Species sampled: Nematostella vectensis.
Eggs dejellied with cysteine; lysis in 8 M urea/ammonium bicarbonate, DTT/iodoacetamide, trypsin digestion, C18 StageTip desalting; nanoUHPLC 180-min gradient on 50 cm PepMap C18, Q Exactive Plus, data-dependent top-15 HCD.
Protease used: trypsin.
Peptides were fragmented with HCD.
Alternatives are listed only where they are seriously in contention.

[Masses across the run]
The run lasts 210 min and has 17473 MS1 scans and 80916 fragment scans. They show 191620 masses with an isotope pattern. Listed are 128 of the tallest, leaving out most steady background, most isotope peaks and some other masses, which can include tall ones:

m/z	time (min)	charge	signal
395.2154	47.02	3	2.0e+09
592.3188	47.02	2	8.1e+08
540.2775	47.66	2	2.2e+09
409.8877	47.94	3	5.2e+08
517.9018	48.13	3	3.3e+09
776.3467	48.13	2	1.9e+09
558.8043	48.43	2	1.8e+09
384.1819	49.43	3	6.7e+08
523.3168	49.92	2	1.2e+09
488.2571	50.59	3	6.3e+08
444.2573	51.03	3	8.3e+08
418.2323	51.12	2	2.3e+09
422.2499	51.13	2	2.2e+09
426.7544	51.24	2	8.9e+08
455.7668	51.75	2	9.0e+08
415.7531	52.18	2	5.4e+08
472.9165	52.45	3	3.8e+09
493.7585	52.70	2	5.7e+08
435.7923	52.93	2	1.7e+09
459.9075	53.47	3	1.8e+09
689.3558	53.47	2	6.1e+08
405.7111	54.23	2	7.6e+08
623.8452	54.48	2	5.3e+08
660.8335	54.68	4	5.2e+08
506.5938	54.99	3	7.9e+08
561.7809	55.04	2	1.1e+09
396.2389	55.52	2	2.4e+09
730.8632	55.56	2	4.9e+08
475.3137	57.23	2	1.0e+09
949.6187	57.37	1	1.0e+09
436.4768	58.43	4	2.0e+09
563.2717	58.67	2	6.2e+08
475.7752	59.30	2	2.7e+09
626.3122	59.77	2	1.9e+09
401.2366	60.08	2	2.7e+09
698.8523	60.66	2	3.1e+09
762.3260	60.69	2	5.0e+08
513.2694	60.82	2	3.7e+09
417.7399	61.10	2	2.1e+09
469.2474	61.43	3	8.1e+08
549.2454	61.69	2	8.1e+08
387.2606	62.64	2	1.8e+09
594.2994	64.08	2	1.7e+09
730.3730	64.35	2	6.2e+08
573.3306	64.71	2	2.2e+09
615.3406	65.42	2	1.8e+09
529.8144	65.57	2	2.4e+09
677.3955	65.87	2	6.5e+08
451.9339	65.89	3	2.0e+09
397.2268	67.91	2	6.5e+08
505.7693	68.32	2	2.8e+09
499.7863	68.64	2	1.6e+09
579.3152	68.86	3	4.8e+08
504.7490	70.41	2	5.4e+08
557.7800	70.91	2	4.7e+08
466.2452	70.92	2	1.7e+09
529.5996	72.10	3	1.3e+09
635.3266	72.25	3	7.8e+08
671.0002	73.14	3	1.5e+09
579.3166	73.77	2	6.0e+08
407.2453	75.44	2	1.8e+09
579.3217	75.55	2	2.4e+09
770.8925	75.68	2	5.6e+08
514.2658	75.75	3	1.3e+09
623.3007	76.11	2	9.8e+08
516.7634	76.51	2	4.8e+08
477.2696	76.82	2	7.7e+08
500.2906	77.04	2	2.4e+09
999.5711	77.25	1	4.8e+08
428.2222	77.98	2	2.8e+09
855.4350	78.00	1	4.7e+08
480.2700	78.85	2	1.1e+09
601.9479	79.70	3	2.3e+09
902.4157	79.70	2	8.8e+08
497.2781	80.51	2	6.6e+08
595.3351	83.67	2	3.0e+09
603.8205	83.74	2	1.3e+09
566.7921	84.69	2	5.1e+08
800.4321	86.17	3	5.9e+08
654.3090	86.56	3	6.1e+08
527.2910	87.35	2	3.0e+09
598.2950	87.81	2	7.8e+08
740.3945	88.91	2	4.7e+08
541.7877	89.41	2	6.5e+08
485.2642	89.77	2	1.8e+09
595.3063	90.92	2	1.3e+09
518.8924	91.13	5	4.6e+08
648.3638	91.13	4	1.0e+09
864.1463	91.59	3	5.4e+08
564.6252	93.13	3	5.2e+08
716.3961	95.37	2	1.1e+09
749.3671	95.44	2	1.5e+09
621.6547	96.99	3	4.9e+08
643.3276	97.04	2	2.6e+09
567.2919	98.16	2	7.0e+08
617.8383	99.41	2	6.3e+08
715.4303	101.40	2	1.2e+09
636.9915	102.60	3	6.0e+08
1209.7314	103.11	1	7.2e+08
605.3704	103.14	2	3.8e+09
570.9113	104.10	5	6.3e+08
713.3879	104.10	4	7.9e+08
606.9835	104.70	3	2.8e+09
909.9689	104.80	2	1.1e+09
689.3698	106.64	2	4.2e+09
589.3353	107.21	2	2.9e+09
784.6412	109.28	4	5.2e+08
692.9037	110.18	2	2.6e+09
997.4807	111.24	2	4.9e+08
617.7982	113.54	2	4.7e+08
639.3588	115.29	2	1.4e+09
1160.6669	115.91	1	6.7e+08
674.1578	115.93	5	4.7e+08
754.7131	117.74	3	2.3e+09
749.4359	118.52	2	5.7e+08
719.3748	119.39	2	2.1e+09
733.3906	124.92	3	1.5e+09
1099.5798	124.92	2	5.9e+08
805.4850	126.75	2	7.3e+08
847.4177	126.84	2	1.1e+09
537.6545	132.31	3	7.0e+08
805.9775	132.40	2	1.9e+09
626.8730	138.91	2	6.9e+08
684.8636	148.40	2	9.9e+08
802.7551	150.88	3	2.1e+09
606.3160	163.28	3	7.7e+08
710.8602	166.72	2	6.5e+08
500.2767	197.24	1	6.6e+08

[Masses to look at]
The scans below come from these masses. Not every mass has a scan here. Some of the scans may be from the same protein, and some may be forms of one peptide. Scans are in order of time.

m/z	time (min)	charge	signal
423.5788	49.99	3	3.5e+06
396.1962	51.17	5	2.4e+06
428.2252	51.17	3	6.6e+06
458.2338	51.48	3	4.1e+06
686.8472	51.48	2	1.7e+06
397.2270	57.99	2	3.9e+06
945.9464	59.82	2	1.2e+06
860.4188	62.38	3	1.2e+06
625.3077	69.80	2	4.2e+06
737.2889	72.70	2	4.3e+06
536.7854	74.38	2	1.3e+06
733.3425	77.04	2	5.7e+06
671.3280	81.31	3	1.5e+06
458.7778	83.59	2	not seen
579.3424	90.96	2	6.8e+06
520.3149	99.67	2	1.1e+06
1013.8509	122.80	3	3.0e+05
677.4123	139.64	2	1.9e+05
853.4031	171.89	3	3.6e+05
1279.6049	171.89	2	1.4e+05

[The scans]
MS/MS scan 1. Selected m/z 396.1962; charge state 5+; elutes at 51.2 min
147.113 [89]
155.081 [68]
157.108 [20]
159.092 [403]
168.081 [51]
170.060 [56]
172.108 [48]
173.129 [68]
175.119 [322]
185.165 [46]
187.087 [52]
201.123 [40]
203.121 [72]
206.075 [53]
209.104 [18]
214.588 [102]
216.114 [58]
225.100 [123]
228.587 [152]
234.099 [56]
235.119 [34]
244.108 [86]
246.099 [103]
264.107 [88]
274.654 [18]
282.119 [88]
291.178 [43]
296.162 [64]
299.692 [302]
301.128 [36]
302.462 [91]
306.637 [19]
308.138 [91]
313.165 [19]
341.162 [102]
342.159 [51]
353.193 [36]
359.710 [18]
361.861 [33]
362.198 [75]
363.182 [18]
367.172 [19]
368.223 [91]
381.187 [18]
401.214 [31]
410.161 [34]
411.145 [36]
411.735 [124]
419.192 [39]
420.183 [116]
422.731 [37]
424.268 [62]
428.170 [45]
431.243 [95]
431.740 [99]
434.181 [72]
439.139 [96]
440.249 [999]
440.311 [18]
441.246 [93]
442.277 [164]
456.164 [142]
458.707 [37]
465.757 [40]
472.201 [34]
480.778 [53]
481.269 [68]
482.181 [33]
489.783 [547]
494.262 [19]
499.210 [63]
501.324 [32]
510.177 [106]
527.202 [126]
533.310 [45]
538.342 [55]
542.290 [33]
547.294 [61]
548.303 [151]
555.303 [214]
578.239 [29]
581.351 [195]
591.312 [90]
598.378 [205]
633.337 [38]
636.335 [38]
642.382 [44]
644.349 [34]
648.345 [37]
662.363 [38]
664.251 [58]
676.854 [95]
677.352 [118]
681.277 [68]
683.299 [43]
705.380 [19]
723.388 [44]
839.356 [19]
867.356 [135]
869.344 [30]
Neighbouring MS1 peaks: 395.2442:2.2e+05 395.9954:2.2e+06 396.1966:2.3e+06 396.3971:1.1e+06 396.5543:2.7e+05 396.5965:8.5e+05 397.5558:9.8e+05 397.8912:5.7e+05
Peptide: unknown

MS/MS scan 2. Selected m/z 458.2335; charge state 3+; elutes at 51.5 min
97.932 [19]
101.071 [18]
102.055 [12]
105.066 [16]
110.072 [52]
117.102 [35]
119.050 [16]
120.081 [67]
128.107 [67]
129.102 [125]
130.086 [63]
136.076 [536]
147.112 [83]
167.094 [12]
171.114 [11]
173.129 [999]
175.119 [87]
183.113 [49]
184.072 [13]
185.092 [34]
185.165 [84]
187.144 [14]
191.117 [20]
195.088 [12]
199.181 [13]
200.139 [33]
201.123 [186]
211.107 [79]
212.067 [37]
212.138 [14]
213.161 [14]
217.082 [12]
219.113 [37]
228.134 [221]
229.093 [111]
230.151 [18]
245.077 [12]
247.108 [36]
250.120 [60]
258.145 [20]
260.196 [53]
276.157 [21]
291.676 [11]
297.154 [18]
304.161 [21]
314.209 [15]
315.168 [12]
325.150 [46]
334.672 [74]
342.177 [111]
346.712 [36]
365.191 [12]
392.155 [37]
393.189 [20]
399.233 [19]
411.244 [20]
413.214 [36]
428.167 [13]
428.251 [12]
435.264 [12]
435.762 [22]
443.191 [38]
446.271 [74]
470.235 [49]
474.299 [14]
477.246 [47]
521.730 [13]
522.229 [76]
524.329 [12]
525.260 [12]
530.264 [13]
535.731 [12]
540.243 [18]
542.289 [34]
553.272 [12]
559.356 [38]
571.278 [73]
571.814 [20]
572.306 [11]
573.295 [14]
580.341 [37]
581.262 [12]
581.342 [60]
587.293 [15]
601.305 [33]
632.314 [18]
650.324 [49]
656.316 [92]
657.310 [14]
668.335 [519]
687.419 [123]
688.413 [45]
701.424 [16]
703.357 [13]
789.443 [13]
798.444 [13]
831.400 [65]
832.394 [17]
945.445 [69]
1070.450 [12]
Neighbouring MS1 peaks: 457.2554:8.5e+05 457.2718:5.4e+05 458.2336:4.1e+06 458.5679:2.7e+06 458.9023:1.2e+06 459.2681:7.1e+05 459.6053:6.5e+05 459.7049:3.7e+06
Peptide: SILNNYPTGHEK (0.99)
From: NADH dehydrogenase [ubiquinone] flavoprotein 2, mitochondrial (NEMVEDRAFT_v1g90754, A7RRK0)
Annotation:
mz,ion
102.055,imm E
110.072,imm H
129.102,y1-H2O
130.086,y1-NH3
136.076,imm Y
147.112,y1
167.094,int GH-CO
173.129,a2
183.113,b2-H2O
195.088,int GH
200.139,int LN-CO
201.123,b2
228.134,int LN
229.093,int NN
258.145,y2-H2O
276.157,y2
314.209,b3
334.672,y6++
342.177,int LNN
392.155,int NNY
393.189,int PTGH
413.214,y3
428.251,b4
470.235,y4
521.730,y9-NH3++
522.229,int PTGHE
525.260,b5-NH3
542.289,b5
553.272,y5-H2O
571.278,y5
650.324,y6-H2O
668.335,y6
831.400,y7
945.445,y8

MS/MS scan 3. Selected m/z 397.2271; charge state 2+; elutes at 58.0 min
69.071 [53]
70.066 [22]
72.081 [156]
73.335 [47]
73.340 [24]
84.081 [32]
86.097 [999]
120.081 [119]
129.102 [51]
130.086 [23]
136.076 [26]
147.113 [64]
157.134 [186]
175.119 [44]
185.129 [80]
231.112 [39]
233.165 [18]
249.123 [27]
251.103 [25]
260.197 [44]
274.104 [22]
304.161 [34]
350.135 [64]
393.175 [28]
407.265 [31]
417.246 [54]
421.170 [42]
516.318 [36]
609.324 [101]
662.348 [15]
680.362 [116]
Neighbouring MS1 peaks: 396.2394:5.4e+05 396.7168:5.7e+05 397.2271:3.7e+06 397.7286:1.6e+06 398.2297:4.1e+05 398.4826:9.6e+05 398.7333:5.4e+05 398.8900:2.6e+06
Peptide: IASDFIK (0.99)
From: F-actin-capping protein subunit alpha (NEMVEDRAFT_v1g242138, A7S181)
Annotation:
mz,ion
84.081,imm K-NH3
86.097,imm L/I
120.081,imm F
129.102,y1-H2O
130.086,y1-NH3
147.113,y1
157.134,a2
185.129,b2
260.197,y2
274.104,int ASD
350.135,int SDF
407.265,y3
421.170,int ASDF
609.324,y5
662.348,y6-H2O
680.362,y6

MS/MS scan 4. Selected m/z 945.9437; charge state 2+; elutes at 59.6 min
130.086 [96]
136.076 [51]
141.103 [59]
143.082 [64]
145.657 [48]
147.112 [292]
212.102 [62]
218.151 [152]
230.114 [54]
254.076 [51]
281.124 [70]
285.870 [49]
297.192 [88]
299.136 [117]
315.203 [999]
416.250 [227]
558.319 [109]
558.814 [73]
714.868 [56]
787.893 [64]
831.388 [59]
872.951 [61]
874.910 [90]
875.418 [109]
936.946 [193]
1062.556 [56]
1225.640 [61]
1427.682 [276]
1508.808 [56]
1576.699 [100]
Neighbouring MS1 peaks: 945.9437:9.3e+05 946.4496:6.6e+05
Peptide: AASSFSDYNKEQFTPAK (0.99)
From: F-actin-capping protein subunit alpha (NEMVEDRAFT_v1g242138, A7S181)
Annotation:
mz,ion
130.086,y1-NH3
136.076,imm Y
143.082,b2
147.112,y1
212.102,b3-H2O
218.151,y2
230.114,b3
297.192,y3-H2O
299.136,b4-H2O
315.203,y3
416.250,y4
831.388,y14++
874.910,y15++
875.418,y15++ isotope
936.946,precursor-H2O++
1062.556,y9
1225.640,y10
1427.682,y12
1576.699,b14

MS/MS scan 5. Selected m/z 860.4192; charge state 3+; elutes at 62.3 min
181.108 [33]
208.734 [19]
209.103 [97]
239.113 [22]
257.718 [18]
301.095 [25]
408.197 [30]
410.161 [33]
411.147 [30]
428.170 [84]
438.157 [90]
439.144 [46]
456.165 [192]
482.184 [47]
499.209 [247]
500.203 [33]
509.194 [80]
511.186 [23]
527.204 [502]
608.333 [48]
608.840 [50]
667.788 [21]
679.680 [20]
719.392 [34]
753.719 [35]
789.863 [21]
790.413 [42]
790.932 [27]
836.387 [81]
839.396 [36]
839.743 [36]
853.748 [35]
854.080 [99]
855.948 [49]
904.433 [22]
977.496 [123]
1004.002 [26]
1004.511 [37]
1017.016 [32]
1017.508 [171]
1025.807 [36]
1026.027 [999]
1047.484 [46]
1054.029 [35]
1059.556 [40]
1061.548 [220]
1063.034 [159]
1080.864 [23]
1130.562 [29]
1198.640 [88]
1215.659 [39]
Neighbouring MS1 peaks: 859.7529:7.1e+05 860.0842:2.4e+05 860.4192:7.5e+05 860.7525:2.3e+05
Peptide: C[Carbamidomethyl]GTHAPGWMDGNHPTVADGIVTRK as its M+2 isotope (0.60)
From: a variant or close relative of UMOD/GP2/OIT3-like D8C domain-containing protein (NEMVEDRAFT_v1g200164, A7RPI2), if the peptide is right
Annotation:
mz,ion
301.095,b3-H2O
438.157,b4-H2O
456.165,b4
509.194,b5-H2O
527.204,b5
753.719,y21+++
790.413,y15++
853.748,precursor-H2O+++
854.080,precursor-NH3+++
855.948,y16++
977.496,y18++
1017.016,y19-H2O++
1017.508,y19-NH3++
1026.027,y19++
1061.548,y20++

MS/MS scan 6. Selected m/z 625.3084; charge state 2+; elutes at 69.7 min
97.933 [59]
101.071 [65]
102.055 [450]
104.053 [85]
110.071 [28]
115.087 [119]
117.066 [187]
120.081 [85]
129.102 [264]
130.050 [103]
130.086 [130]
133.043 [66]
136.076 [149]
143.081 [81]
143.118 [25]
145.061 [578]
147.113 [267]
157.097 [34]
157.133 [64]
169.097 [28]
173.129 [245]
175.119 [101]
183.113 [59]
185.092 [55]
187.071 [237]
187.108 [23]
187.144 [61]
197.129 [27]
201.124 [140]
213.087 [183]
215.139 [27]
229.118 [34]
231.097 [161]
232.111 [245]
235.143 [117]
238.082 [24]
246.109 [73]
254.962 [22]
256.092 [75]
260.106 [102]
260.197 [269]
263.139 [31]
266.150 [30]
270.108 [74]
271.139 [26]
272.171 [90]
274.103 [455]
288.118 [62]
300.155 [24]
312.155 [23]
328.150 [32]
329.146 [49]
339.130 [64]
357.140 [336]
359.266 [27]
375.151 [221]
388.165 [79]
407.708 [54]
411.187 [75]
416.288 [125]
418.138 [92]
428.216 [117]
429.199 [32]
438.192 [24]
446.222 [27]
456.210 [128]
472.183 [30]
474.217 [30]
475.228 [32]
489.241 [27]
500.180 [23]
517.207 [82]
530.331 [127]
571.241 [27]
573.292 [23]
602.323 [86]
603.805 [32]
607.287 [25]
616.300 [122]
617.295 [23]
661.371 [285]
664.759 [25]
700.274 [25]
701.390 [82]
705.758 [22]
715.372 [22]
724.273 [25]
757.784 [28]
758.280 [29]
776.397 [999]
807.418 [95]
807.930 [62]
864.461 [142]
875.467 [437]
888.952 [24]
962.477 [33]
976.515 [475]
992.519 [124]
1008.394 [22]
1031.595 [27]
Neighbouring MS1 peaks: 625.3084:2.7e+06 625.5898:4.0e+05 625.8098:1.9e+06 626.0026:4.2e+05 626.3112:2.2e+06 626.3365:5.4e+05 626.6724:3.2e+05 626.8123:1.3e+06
Peptide: SGETVDMNGVLK (0.99)
From: F-actin-capping protein subunit alpha (NEMVEDRAFT_v1g242138, A7S181)
Annotation:
mz,ion
102.055,imm E
104.053,imm M
117.066,a2
129.102,y1-H2O
130.086,y1-NH3
145.061,b2
147.113,y1
157.097,int GV
173.129,int TV-CO
183.113,int TV-H2O
187.071,int GE
201.124,int TV
213.087,int ET-H2O
231.097,int ET
246.109,a3
256.092,b3-H2O
260.197,y2
270.108,int GET-H2O
271.139,int NGV
274.103,b3
288.118,int GET
357.140,b4-H2O
359.266,y3
375.151,b4
416.288,y4
418.138,int DMNG
446.222,a5
456.210,b5-H2O
474.217,b5
530.331,y5
571.241,b6-H2O
616.300,precursor-H2O++
661.371,y6
776.397,y7
875.467,y8
976.515,y9

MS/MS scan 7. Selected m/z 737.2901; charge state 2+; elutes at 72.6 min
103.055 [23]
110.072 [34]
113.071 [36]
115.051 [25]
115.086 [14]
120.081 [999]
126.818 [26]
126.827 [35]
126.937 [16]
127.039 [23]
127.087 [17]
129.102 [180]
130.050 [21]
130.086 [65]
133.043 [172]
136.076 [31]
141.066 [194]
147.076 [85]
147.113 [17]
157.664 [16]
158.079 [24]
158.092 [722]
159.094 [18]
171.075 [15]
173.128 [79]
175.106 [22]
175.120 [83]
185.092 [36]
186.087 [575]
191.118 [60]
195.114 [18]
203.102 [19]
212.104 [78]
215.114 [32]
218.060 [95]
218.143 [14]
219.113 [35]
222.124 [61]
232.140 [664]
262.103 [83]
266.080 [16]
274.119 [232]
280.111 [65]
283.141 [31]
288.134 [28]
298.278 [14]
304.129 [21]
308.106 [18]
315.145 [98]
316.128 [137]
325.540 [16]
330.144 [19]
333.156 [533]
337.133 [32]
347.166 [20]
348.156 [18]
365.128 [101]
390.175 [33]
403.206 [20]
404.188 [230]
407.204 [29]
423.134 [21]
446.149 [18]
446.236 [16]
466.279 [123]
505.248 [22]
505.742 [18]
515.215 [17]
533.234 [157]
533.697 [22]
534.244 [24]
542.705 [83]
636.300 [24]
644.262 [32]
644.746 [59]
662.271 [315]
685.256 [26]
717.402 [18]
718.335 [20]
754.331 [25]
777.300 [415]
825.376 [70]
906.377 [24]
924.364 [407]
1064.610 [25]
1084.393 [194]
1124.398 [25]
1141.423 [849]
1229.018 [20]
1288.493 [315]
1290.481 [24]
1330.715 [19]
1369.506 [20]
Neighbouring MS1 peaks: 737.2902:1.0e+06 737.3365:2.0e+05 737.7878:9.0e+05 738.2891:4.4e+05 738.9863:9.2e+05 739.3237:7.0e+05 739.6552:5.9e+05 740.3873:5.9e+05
Peptide: NAFGC[Carbamidomethyl]FDEEGDGR (0.99)
From: EF-hand domain-containing protein (NEMVEDRAFT_v1g163008, A7RUX1)
Annotation:
mz,ion
120.081,imm F
133.043,imm C(cam)
158.092,a2
159.094,a2 isotope
175.120,y1
186.087,b2
191.118,int AF-CO
215.114,y2-NH3
218.060,int GC[Carbamidomethyl]
219.113,int AF
232.140,y2
280.111,int C[Carbamidomethyl]F-CO
308.106,int C[Carbamidomethyl]F
315.145,b3-H2O
316.128,b3-NH3
330.144,y3-NH3
333.156,b3
347.166,y3
365.128,int FGC[Carbamidomethyl]
390.175,b4
404.188,y4
423.134,int C[Carbamidomethyl]FD
515.215,y5-H2O
533.234,y5
533.697,y9-H2O++
542.705,y9++
644.262,y6-H2O
644.746,y11++
662.271,y6
777.300,y7
924.364,y8
1084.393,y9
1124.398,y10-NH3
1141.423,y10
1288.493,y11

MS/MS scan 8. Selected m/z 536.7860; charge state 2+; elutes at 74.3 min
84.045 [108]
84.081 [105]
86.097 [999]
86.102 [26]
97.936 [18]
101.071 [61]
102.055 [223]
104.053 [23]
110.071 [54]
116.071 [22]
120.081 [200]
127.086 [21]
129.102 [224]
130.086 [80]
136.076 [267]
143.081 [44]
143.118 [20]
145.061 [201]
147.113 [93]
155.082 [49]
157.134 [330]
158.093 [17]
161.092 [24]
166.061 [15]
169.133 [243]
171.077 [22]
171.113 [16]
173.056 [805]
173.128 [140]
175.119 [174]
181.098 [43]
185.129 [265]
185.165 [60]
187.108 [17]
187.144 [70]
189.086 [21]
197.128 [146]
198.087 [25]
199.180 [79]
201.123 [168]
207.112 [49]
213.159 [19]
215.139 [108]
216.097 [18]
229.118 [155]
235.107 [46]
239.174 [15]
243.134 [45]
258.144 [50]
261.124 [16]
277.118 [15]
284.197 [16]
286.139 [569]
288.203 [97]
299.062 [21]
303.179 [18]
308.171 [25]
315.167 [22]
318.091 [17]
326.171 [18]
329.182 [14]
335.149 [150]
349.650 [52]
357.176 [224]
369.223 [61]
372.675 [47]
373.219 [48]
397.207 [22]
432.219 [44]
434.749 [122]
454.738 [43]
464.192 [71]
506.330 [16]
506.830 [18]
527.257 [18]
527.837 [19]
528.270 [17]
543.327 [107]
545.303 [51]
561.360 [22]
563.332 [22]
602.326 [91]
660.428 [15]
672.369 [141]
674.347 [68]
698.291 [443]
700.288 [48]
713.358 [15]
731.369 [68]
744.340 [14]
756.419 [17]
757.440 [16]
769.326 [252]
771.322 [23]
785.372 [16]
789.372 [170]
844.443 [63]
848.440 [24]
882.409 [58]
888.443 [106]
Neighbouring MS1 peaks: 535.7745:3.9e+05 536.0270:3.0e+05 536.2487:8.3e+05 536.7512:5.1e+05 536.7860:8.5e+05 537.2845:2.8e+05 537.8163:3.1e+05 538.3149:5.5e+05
Peptide: ALVDELEQR (0.99)
From: Condensin complex subunit 1 (NEMVEDRAFT_v1g10271, A7SNA1)
Annotation:
mz,ion
84.045,imm E-H2O
86.097,imm L/I
101.071,imm Q
102.055,imm E
157.134,a2
158.093,y1-NH3
175.119,y1
185.129,b2
284.197,b3
303.179,y2
432.219,y3
528.270,b5
545.303,y4
674.347,y5
789.372,y6
888.443,y7

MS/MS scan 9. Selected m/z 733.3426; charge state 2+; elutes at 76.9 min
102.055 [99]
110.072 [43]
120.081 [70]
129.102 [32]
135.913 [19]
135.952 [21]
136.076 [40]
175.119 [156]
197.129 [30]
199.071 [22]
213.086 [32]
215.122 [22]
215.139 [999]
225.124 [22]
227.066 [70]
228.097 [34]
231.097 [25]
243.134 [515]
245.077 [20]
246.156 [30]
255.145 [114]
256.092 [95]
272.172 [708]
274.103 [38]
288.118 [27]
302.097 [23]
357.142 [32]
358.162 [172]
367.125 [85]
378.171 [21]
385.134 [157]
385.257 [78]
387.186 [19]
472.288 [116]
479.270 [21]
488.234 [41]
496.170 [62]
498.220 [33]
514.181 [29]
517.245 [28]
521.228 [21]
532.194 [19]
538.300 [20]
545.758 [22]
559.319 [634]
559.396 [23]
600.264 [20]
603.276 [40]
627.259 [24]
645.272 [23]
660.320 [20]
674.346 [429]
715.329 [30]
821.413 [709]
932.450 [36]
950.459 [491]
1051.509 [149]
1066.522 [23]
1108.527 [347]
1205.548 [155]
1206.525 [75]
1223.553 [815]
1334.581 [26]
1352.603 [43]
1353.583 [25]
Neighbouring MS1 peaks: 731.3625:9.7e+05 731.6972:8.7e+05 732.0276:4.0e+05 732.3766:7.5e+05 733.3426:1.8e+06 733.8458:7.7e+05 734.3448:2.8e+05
Peptide: LEDGTEFDSSIPR (0.99)
From: peptidylprolyl isomerase (NEMVEDRAFT_v1g28706, A7S7R3)
Annotation:
mz,ion
102.055,imm E
120.081,imm F
175.119,y1
213.086,int TE-H2O
215.139,a2
225.124,b2-H2O
227.066,int ED-H2O
231.097,int TE
243.134,b2
245.077,int ED
255.145,y2-NH3
256.092,int DGT-H2O
272.172,y2
274.103,int DGT
288.118,int GTE
302.097,int EDG
358.162,b3
385.257,y3
472.288,y4
498.220,b5-H2O
545.758,y10-H2O++
559.319,y5
603.276,y11-H2O++
627.259,b6-H2O
645.272,b6
674.346,y6
821.413,y7
932.450,y8-H2O
950.459,y8
1051.509,y9
1108.527,y10
1205.548,y11-H2O
1206.525,y11-NH3
1223.553,y11
1334.581,y12-H2O
1352.603,y12

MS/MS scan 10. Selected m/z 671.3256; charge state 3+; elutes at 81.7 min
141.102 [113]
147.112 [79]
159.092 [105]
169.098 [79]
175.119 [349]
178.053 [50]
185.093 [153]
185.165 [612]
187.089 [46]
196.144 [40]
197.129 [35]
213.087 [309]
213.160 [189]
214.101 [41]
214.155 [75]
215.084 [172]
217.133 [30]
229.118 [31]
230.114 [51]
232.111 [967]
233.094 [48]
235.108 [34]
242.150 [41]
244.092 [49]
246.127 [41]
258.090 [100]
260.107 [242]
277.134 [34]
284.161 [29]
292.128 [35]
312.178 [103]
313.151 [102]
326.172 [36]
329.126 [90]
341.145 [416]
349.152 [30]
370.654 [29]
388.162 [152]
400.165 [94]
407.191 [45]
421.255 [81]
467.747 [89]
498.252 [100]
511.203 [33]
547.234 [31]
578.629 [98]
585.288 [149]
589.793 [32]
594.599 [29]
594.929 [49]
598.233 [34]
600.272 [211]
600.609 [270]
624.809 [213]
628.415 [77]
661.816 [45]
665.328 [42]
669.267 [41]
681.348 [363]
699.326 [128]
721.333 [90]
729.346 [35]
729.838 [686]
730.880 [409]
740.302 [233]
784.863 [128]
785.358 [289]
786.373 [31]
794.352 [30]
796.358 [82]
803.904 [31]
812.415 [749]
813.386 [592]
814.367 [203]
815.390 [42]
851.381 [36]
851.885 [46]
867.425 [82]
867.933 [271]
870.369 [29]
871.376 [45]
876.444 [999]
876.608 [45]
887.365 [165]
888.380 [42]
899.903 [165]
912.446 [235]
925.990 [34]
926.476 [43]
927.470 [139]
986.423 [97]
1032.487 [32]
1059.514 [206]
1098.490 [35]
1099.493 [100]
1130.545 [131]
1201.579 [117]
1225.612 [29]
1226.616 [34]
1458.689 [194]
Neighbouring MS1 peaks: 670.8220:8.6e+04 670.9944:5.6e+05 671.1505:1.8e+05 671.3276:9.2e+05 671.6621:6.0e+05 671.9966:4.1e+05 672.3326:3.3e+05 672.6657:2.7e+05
Peptide: no peptide assigned

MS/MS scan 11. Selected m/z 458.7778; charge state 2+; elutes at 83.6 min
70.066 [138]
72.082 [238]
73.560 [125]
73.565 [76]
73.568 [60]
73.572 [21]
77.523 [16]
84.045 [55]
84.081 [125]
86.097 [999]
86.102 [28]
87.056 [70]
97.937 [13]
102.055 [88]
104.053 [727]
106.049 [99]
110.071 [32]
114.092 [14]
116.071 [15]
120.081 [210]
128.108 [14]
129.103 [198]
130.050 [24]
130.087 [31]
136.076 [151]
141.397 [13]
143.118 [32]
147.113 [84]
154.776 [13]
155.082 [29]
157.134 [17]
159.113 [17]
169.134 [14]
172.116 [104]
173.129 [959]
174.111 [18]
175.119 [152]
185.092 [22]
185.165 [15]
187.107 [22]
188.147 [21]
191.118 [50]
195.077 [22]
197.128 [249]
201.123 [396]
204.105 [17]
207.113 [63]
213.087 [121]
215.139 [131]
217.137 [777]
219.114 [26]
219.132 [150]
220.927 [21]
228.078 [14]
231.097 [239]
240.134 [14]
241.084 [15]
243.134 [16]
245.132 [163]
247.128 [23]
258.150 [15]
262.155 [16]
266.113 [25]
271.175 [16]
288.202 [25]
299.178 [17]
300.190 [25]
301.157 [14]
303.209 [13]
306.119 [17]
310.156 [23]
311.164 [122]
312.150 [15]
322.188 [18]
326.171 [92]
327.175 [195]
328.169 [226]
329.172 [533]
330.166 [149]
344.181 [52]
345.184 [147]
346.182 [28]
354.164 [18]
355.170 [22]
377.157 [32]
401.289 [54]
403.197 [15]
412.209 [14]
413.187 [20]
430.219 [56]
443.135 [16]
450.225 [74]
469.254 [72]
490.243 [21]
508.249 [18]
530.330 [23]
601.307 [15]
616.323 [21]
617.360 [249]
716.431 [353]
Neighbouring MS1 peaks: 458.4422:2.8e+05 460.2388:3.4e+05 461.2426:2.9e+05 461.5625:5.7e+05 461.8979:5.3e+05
Peptide: SIVSEIIR (0.99)
From: Condensin complex subunit 1 (NEMVEDRAFT_v1g10271, A7SNA1)
Annotation:
mz,ion
72.082,imm V
84.045,imm E-H2O
86.097,imm L/I
102.055,imm E
173.129,a2
175.119,y1
201.123,b2
271.175,y2-NH3
288.202,y2
300.190,b3
330.166,int SEI
401.289,y3
530.330,y4
617.360,y5
716.431,y6

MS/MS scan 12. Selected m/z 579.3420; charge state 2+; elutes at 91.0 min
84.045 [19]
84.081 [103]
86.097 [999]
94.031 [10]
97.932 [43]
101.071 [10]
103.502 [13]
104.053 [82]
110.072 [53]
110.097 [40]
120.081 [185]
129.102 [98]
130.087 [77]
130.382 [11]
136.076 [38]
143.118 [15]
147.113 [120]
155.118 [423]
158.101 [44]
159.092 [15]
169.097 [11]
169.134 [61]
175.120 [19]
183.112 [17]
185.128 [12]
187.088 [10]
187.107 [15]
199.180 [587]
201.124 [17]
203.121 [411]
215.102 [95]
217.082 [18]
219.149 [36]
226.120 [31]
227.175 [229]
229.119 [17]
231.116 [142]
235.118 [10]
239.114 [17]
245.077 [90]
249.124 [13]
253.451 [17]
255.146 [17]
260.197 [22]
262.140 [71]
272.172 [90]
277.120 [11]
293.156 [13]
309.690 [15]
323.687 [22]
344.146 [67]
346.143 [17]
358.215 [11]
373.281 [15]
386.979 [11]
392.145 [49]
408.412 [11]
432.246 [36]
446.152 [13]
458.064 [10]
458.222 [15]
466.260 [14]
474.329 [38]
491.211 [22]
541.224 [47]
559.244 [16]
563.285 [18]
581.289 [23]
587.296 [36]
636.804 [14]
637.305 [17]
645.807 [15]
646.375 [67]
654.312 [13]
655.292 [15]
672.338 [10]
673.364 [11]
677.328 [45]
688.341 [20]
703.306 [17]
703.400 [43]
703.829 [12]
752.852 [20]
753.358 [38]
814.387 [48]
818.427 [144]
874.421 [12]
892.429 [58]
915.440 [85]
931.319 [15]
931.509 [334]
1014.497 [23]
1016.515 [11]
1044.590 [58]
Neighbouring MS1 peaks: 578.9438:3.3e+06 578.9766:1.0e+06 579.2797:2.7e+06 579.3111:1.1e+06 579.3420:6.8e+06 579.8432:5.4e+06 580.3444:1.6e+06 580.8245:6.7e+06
Peptide: ILLDNDTLLK (0.99)
From: F-actin-capping protein subunit alpha (NEMVEDRAFT_v1g242138, A7S181)
Annotation:
mz,ion
84.081,imm K-NH3
86.097,imm L/I
129.102,y1-H2O
130.087,y1-NH3
147.113,y1
199.180,a2
201.124,int LD-CO
217.082,int DT
227.175,b2
229.119,int LD
260.197,y2
373.281,y3
446.152,int DNDT
466.260,y8++
474.329,y4
703.400,y6
818.427,y7
931.509,y8
1044.590,y9

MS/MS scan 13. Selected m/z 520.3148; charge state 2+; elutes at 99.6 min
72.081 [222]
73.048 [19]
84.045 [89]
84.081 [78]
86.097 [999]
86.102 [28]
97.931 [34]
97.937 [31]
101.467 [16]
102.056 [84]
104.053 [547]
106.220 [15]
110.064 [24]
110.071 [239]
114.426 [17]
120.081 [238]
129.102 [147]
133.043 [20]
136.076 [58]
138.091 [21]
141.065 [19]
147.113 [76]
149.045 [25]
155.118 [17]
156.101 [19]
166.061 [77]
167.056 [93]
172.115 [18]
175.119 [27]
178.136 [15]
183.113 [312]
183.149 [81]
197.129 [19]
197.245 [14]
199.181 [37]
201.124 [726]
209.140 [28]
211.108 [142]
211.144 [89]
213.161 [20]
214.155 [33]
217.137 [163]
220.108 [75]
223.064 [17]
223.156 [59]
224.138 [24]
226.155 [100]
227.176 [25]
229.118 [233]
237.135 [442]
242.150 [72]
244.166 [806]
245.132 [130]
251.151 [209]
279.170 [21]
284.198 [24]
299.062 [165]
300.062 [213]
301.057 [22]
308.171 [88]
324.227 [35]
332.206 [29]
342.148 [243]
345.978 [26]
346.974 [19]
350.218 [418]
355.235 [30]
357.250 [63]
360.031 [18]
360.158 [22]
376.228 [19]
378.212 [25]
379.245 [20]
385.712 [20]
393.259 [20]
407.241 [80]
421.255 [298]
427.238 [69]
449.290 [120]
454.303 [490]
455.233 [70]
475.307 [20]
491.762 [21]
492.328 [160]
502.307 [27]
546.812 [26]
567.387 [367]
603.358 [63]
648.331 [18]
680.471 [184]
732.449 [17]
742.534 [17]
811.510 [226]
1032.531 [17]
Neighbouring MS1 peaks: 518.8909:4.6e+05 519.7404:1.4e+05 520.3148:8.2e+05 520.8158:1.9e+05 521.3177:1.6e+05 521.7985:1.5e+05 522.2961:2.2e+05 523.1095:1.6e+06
Peptide: EVMLLPLPK (0.99)
From: DOMON domain-containing protein (NEMVEDRAFT_v1g208842, A7S9I0)
Annotation:
mz,ion
72.081,imm V
84.045,imm E-H2O
84.081,imm K-NH3
86.097,imm L/I
102.056,a1
104.053,imm M
129.102,y1-H2O
147.113,y1
183.149,int LP-CO
199.181,int LL-CO
201.124,a2
211.108,b2-H2O
211.144,int LP
217.137,int ML-CO
226.155,y2-H2O
227.176,int LL
229.118,b2
244.166,y2
245.132,int ML
284.198,y5++
324.227,int LLP
342.148,b3-H2O
357.250,y3
360.158,b3
454.303,y4
455.233,b4-H2O
567.387,y5
680.471,y6
811.510,y7

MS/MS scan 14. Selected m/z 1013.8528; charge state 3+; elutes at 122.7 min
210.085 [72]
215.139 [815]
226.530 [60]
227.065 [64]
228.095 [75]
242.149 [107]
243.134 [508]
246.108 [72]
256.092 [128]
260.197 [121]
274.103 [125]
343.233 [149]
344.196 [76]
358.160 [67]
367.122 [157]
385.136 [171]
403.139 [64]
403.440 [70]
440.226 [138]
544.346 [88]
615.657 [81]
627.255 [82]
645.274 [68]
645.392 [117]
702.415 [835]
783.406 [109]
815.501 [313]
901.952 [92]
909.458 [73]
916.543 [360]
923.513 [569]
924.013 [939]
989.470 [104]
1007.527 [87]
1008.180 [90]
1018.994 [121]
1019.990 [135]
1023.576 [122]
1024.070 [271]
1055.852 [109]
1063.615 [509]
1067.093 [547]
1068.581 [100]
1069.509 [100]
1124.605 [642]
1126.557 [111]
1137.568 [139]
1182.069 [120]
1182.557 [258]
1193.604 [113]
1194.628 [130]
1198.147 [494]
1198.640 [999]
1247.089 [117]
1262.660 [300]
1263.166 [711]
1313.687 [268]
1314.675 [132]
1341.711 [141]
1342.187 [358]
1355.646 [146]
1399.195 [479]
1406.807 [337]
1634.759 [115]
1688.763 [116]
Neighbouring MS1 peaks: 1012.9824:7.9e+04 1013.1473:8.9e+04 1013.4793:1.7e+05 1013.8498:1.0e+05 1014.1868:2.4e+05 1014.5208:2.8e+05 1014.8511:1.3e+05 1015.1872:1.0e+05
Against scan 9, the neutral mass is about 1573.87 Da heavier. Shared peaks include that scan's b2, b3 and b6.
Peptide: LEDGTEFDSSIPRGEPFVFTLGTGQVIK (0.99)
From: peptidylprolyl isomerase (NEMVEDRAFT_v1g28706, A7S7R3)
Annotation:
mz,ion
215.139,a2
243.134,b2
256.092,int DGT-H2O
260.197,y2
274.103,int DGT
344.196,int PFV
358.160,b3
440.226,int PRGE
544.346,y5
627.255,b6-H2O
645.274,b6
645.392,y6
702.415,y7
815.501,y8
916.543,y9
923.513,y17++
924.013,y17++ isotope
1008.180,precursor-NH3+++
1023.576,y19++
1024.070,y19++ isotope
1063.615,y10
1067.093,y20++
1124.605,y21++
1198.147,y22++
1198.640,y22++ isotope
1262.660,y23++
1263.166,y23++ isotope
1399.195,y26++
1406.807,y13

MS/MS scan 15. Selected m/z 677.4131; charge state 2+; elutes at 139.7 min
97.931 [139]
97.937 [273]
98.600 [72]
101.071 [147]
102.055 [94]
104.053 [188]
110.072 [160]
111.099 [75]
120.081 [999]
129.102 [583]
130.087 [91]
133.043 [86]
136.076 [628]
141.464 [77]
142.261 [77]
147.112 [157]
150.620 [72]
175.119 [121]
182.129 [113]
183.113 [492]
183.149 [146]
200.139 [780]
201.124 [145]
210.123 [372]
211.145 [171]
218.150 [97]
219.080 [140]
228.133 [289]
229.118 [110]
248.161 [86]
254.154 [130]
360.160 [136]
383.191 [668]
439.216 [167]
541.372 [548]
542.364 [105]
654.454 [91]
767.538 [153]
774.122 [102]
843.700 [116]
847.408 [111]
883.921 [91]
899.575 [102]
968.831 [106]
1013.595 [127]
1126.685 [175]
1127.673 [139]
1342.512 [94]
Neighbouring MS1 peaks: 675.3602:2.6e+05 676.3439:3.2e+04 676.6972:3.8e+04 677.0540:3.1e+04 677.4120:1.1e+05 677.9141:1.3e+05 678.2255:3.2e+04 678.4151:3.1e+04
Peptide: QVIDMLLPLLAK (0.99)
From: Huntingtin (NEMVEDRAFT_v1g196942, A7RGU1)
Annotation:
mz,ion
101.071,a1
104.053,imm M
129.102,y1-H2O
130.087,y1-NH3
147.112,y1
200.139,a2
201.124,y2-NH3
210.123,b2-H2O
218.150,y2
228.133,b2
360.160,int IDM
439.216,b4-NH3
541.372,y5
654.454,y6
767.538,y7
1013.595,y9
1126.685,y10

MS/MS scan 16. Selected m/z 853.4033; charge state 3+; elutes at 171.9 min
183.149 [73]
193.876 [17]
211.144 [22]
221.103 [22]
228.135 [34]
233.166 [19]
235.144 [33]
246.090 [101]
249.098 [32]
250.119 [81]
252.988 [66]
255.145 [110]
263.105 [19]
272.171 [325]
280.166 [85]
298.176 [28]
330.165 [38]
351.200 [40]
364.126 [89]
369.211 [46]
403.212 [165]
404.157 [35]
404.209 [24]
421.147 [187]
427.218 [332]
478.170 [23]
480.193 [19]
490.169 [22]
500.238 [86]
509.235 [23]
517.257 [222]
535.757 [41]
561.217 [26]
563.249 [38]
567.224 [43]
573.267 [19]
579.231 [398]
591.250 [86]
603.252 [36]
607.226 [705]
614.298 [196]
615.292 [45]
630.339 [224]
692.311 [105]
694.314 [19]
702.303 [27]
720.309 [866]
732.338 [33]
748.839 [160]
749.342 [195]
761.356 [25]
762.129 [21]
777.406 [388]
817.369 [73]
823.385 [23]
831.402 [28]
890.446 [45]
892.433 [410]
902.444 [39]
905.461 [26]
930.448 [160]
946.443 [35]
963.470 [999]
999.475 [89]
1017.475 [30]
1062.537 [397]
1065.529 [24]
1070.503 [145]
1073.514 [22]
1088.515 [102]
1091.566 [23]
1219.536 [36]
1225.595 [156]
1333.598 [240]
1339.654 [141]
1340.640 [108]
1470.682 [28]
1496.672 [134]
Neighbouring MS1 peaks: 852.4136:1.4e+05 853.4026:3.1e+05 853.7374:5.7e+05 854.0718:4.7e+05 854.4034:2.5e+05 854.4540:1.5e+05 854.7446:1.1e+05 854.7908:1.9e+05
Peptide: [Gln->pyro-Glu]-QHDGWLPISAMNYVADFLNMPR (0.99)
From: NADH dehydrogenase [ubiquinone] flavoprotein 2, mitochondrial (NEMVEDRAFT_v1g90754, A7RRK0)
Annotation:
mz,ion
183.149,int LP-CO
211.144,int LP
221.103,a2
228.135,int LN
246.090,int MN
249.098,b2
255.145,y2-NH3
272.171,y2
280.166,int PIS-H2O
298.176,int PIS
364.126,b3
369.211,int PISA
403.212,y3
404.157,int SAMN
421.147,b4
480.193,int AMNY
509.235,b9++
517.257,y4
535.757,b10-H2O++
579.231,a5
607.226,b5
614.298,int PISAMN
630.339,y5
692.311,a6
702.303,b6-H2O
720.309,b6
748.839,b13++
749.342,b13++ isotope
777.406,y6
817.369,b7
892.433,y7
930.448,b8
946.443,y8-NH3
963.470,y8
999.475,b9-H2O
1017.475,b9
1062.537,y9
1070.503,b10-H2O
1088.515,b10
1225.595,y10
1333.598,b12
1339.654,y11
1470.682,y12
1496.672,b13

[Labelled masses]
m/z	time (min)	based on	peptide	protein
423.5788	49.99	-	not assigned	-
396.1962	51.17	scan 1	not assigned	-
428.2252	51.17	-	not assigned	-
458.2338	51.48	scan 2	SILNNYPTGHEK	NADH dehydrogenase [ubiquinone] flavoprotein 2, mitochondrial (A7RRK0)
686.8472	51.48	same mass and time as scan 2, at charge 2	SILNNYPTGHEK	NADH dehydrogenase [ubiquinone] flavoprotein 2, mitochondrial (A7RRK0)
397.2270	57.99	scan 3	IASDFIK	F-actin-capping protein subunit alpha (A7S181)
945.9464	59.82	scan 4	AASSFSDYNKEQFTPAK	F-actin-capping protein subunit alpha (A7S181)
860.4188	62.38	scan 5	C[Carbamidomethyl]GTHAPGWMDGNHPTVADGIVTRK as its M+2 isotope (uncertain)	a variant or close relative of UMOD/GP2/OIT3-like D8C domain-containing protein (A7RPI2), if the peptide is right
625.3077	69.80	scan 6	SGETVDMNGVLK	F-actin-capping protein subunit alpha (A7S181)
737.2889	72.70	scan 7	NAFGC[Carbamidomethyl]FDEEGDGR	EF-hand domain-containing protein (A7RUX1)
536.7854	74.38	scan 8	ALVDELEQR	Condensin complex subunit 1 (A7SNA1)
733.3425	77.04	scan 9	LEDGTEFDSSIPR	peptidylprolyl isomerase (A7S7R3)
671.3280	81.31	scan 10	not assigned	-
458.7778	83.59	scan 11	SIVSEIIR	Condensin complex subunit 1 (A7SNA1)
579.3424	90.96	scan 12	ILLDNDTLLK	F-actin-capping protein subunit alpha (A7S181)
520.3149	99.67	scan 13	EVMLLPLPK	DOMON domain-containing protein (A7S9I0)
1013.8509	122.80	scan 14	LEDGTEFDSSIPRGEPFVFTLGTGQVIK	peptidylprolyl isomerase (A7S7R3)
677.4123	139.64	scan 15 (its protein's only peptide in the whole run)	QVIDMLLPLLAK	Huntingtin (A7RGU1) (rests on one peptide)
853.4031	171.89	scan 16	[Gln->pyro-Glu]-QHDGWLPISAMNYVADFLNMPR	NADH dehydrogenase [ubiquinone] flavoprotein 2, mitochondrial (A7RRK0)
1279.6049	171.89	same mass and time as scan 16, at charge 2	[Gln->pyro-Glu]-QHDGWLPISAMNYVADFLNMPR	NADH dehydrogenase [ubiquinone] flavoprotein 2, mitochondrial (A7RRK0)

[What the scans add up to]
- Scans 2 and 16: 2 peptides of NADH dehydrogenase [ubiquinone] flavoprotein 2, mitochondrial (NEMVEDRAFT_v1g90754, A7RRK0). These scans cover residues 41-52 and 65-86 of its 202 residues.
- Scans 3, 4, 6 and 12: 4 peptides of F-actin-capping protein subunit alpha (NEMVEDRAFT_v1g242138, A7S181). These scans cover residues 16-22, 38-47, 50-66 and 183-194 of its 287 residues.
- Scans 8 and 11: 2 peptides of Condensin complex subunit 1 (NEMVEDRAFT_v1g10271, A7SNA1). These scans cover residues 268-275 and 1260-1268 of its 1367 residues.
- Scans 9 and 14: 2 peptides of peptidylprolyl isomerase (NEMVEDRAFT_v1g28706, A7S7R3). These scans cover residues 49-76 of its 131 residues.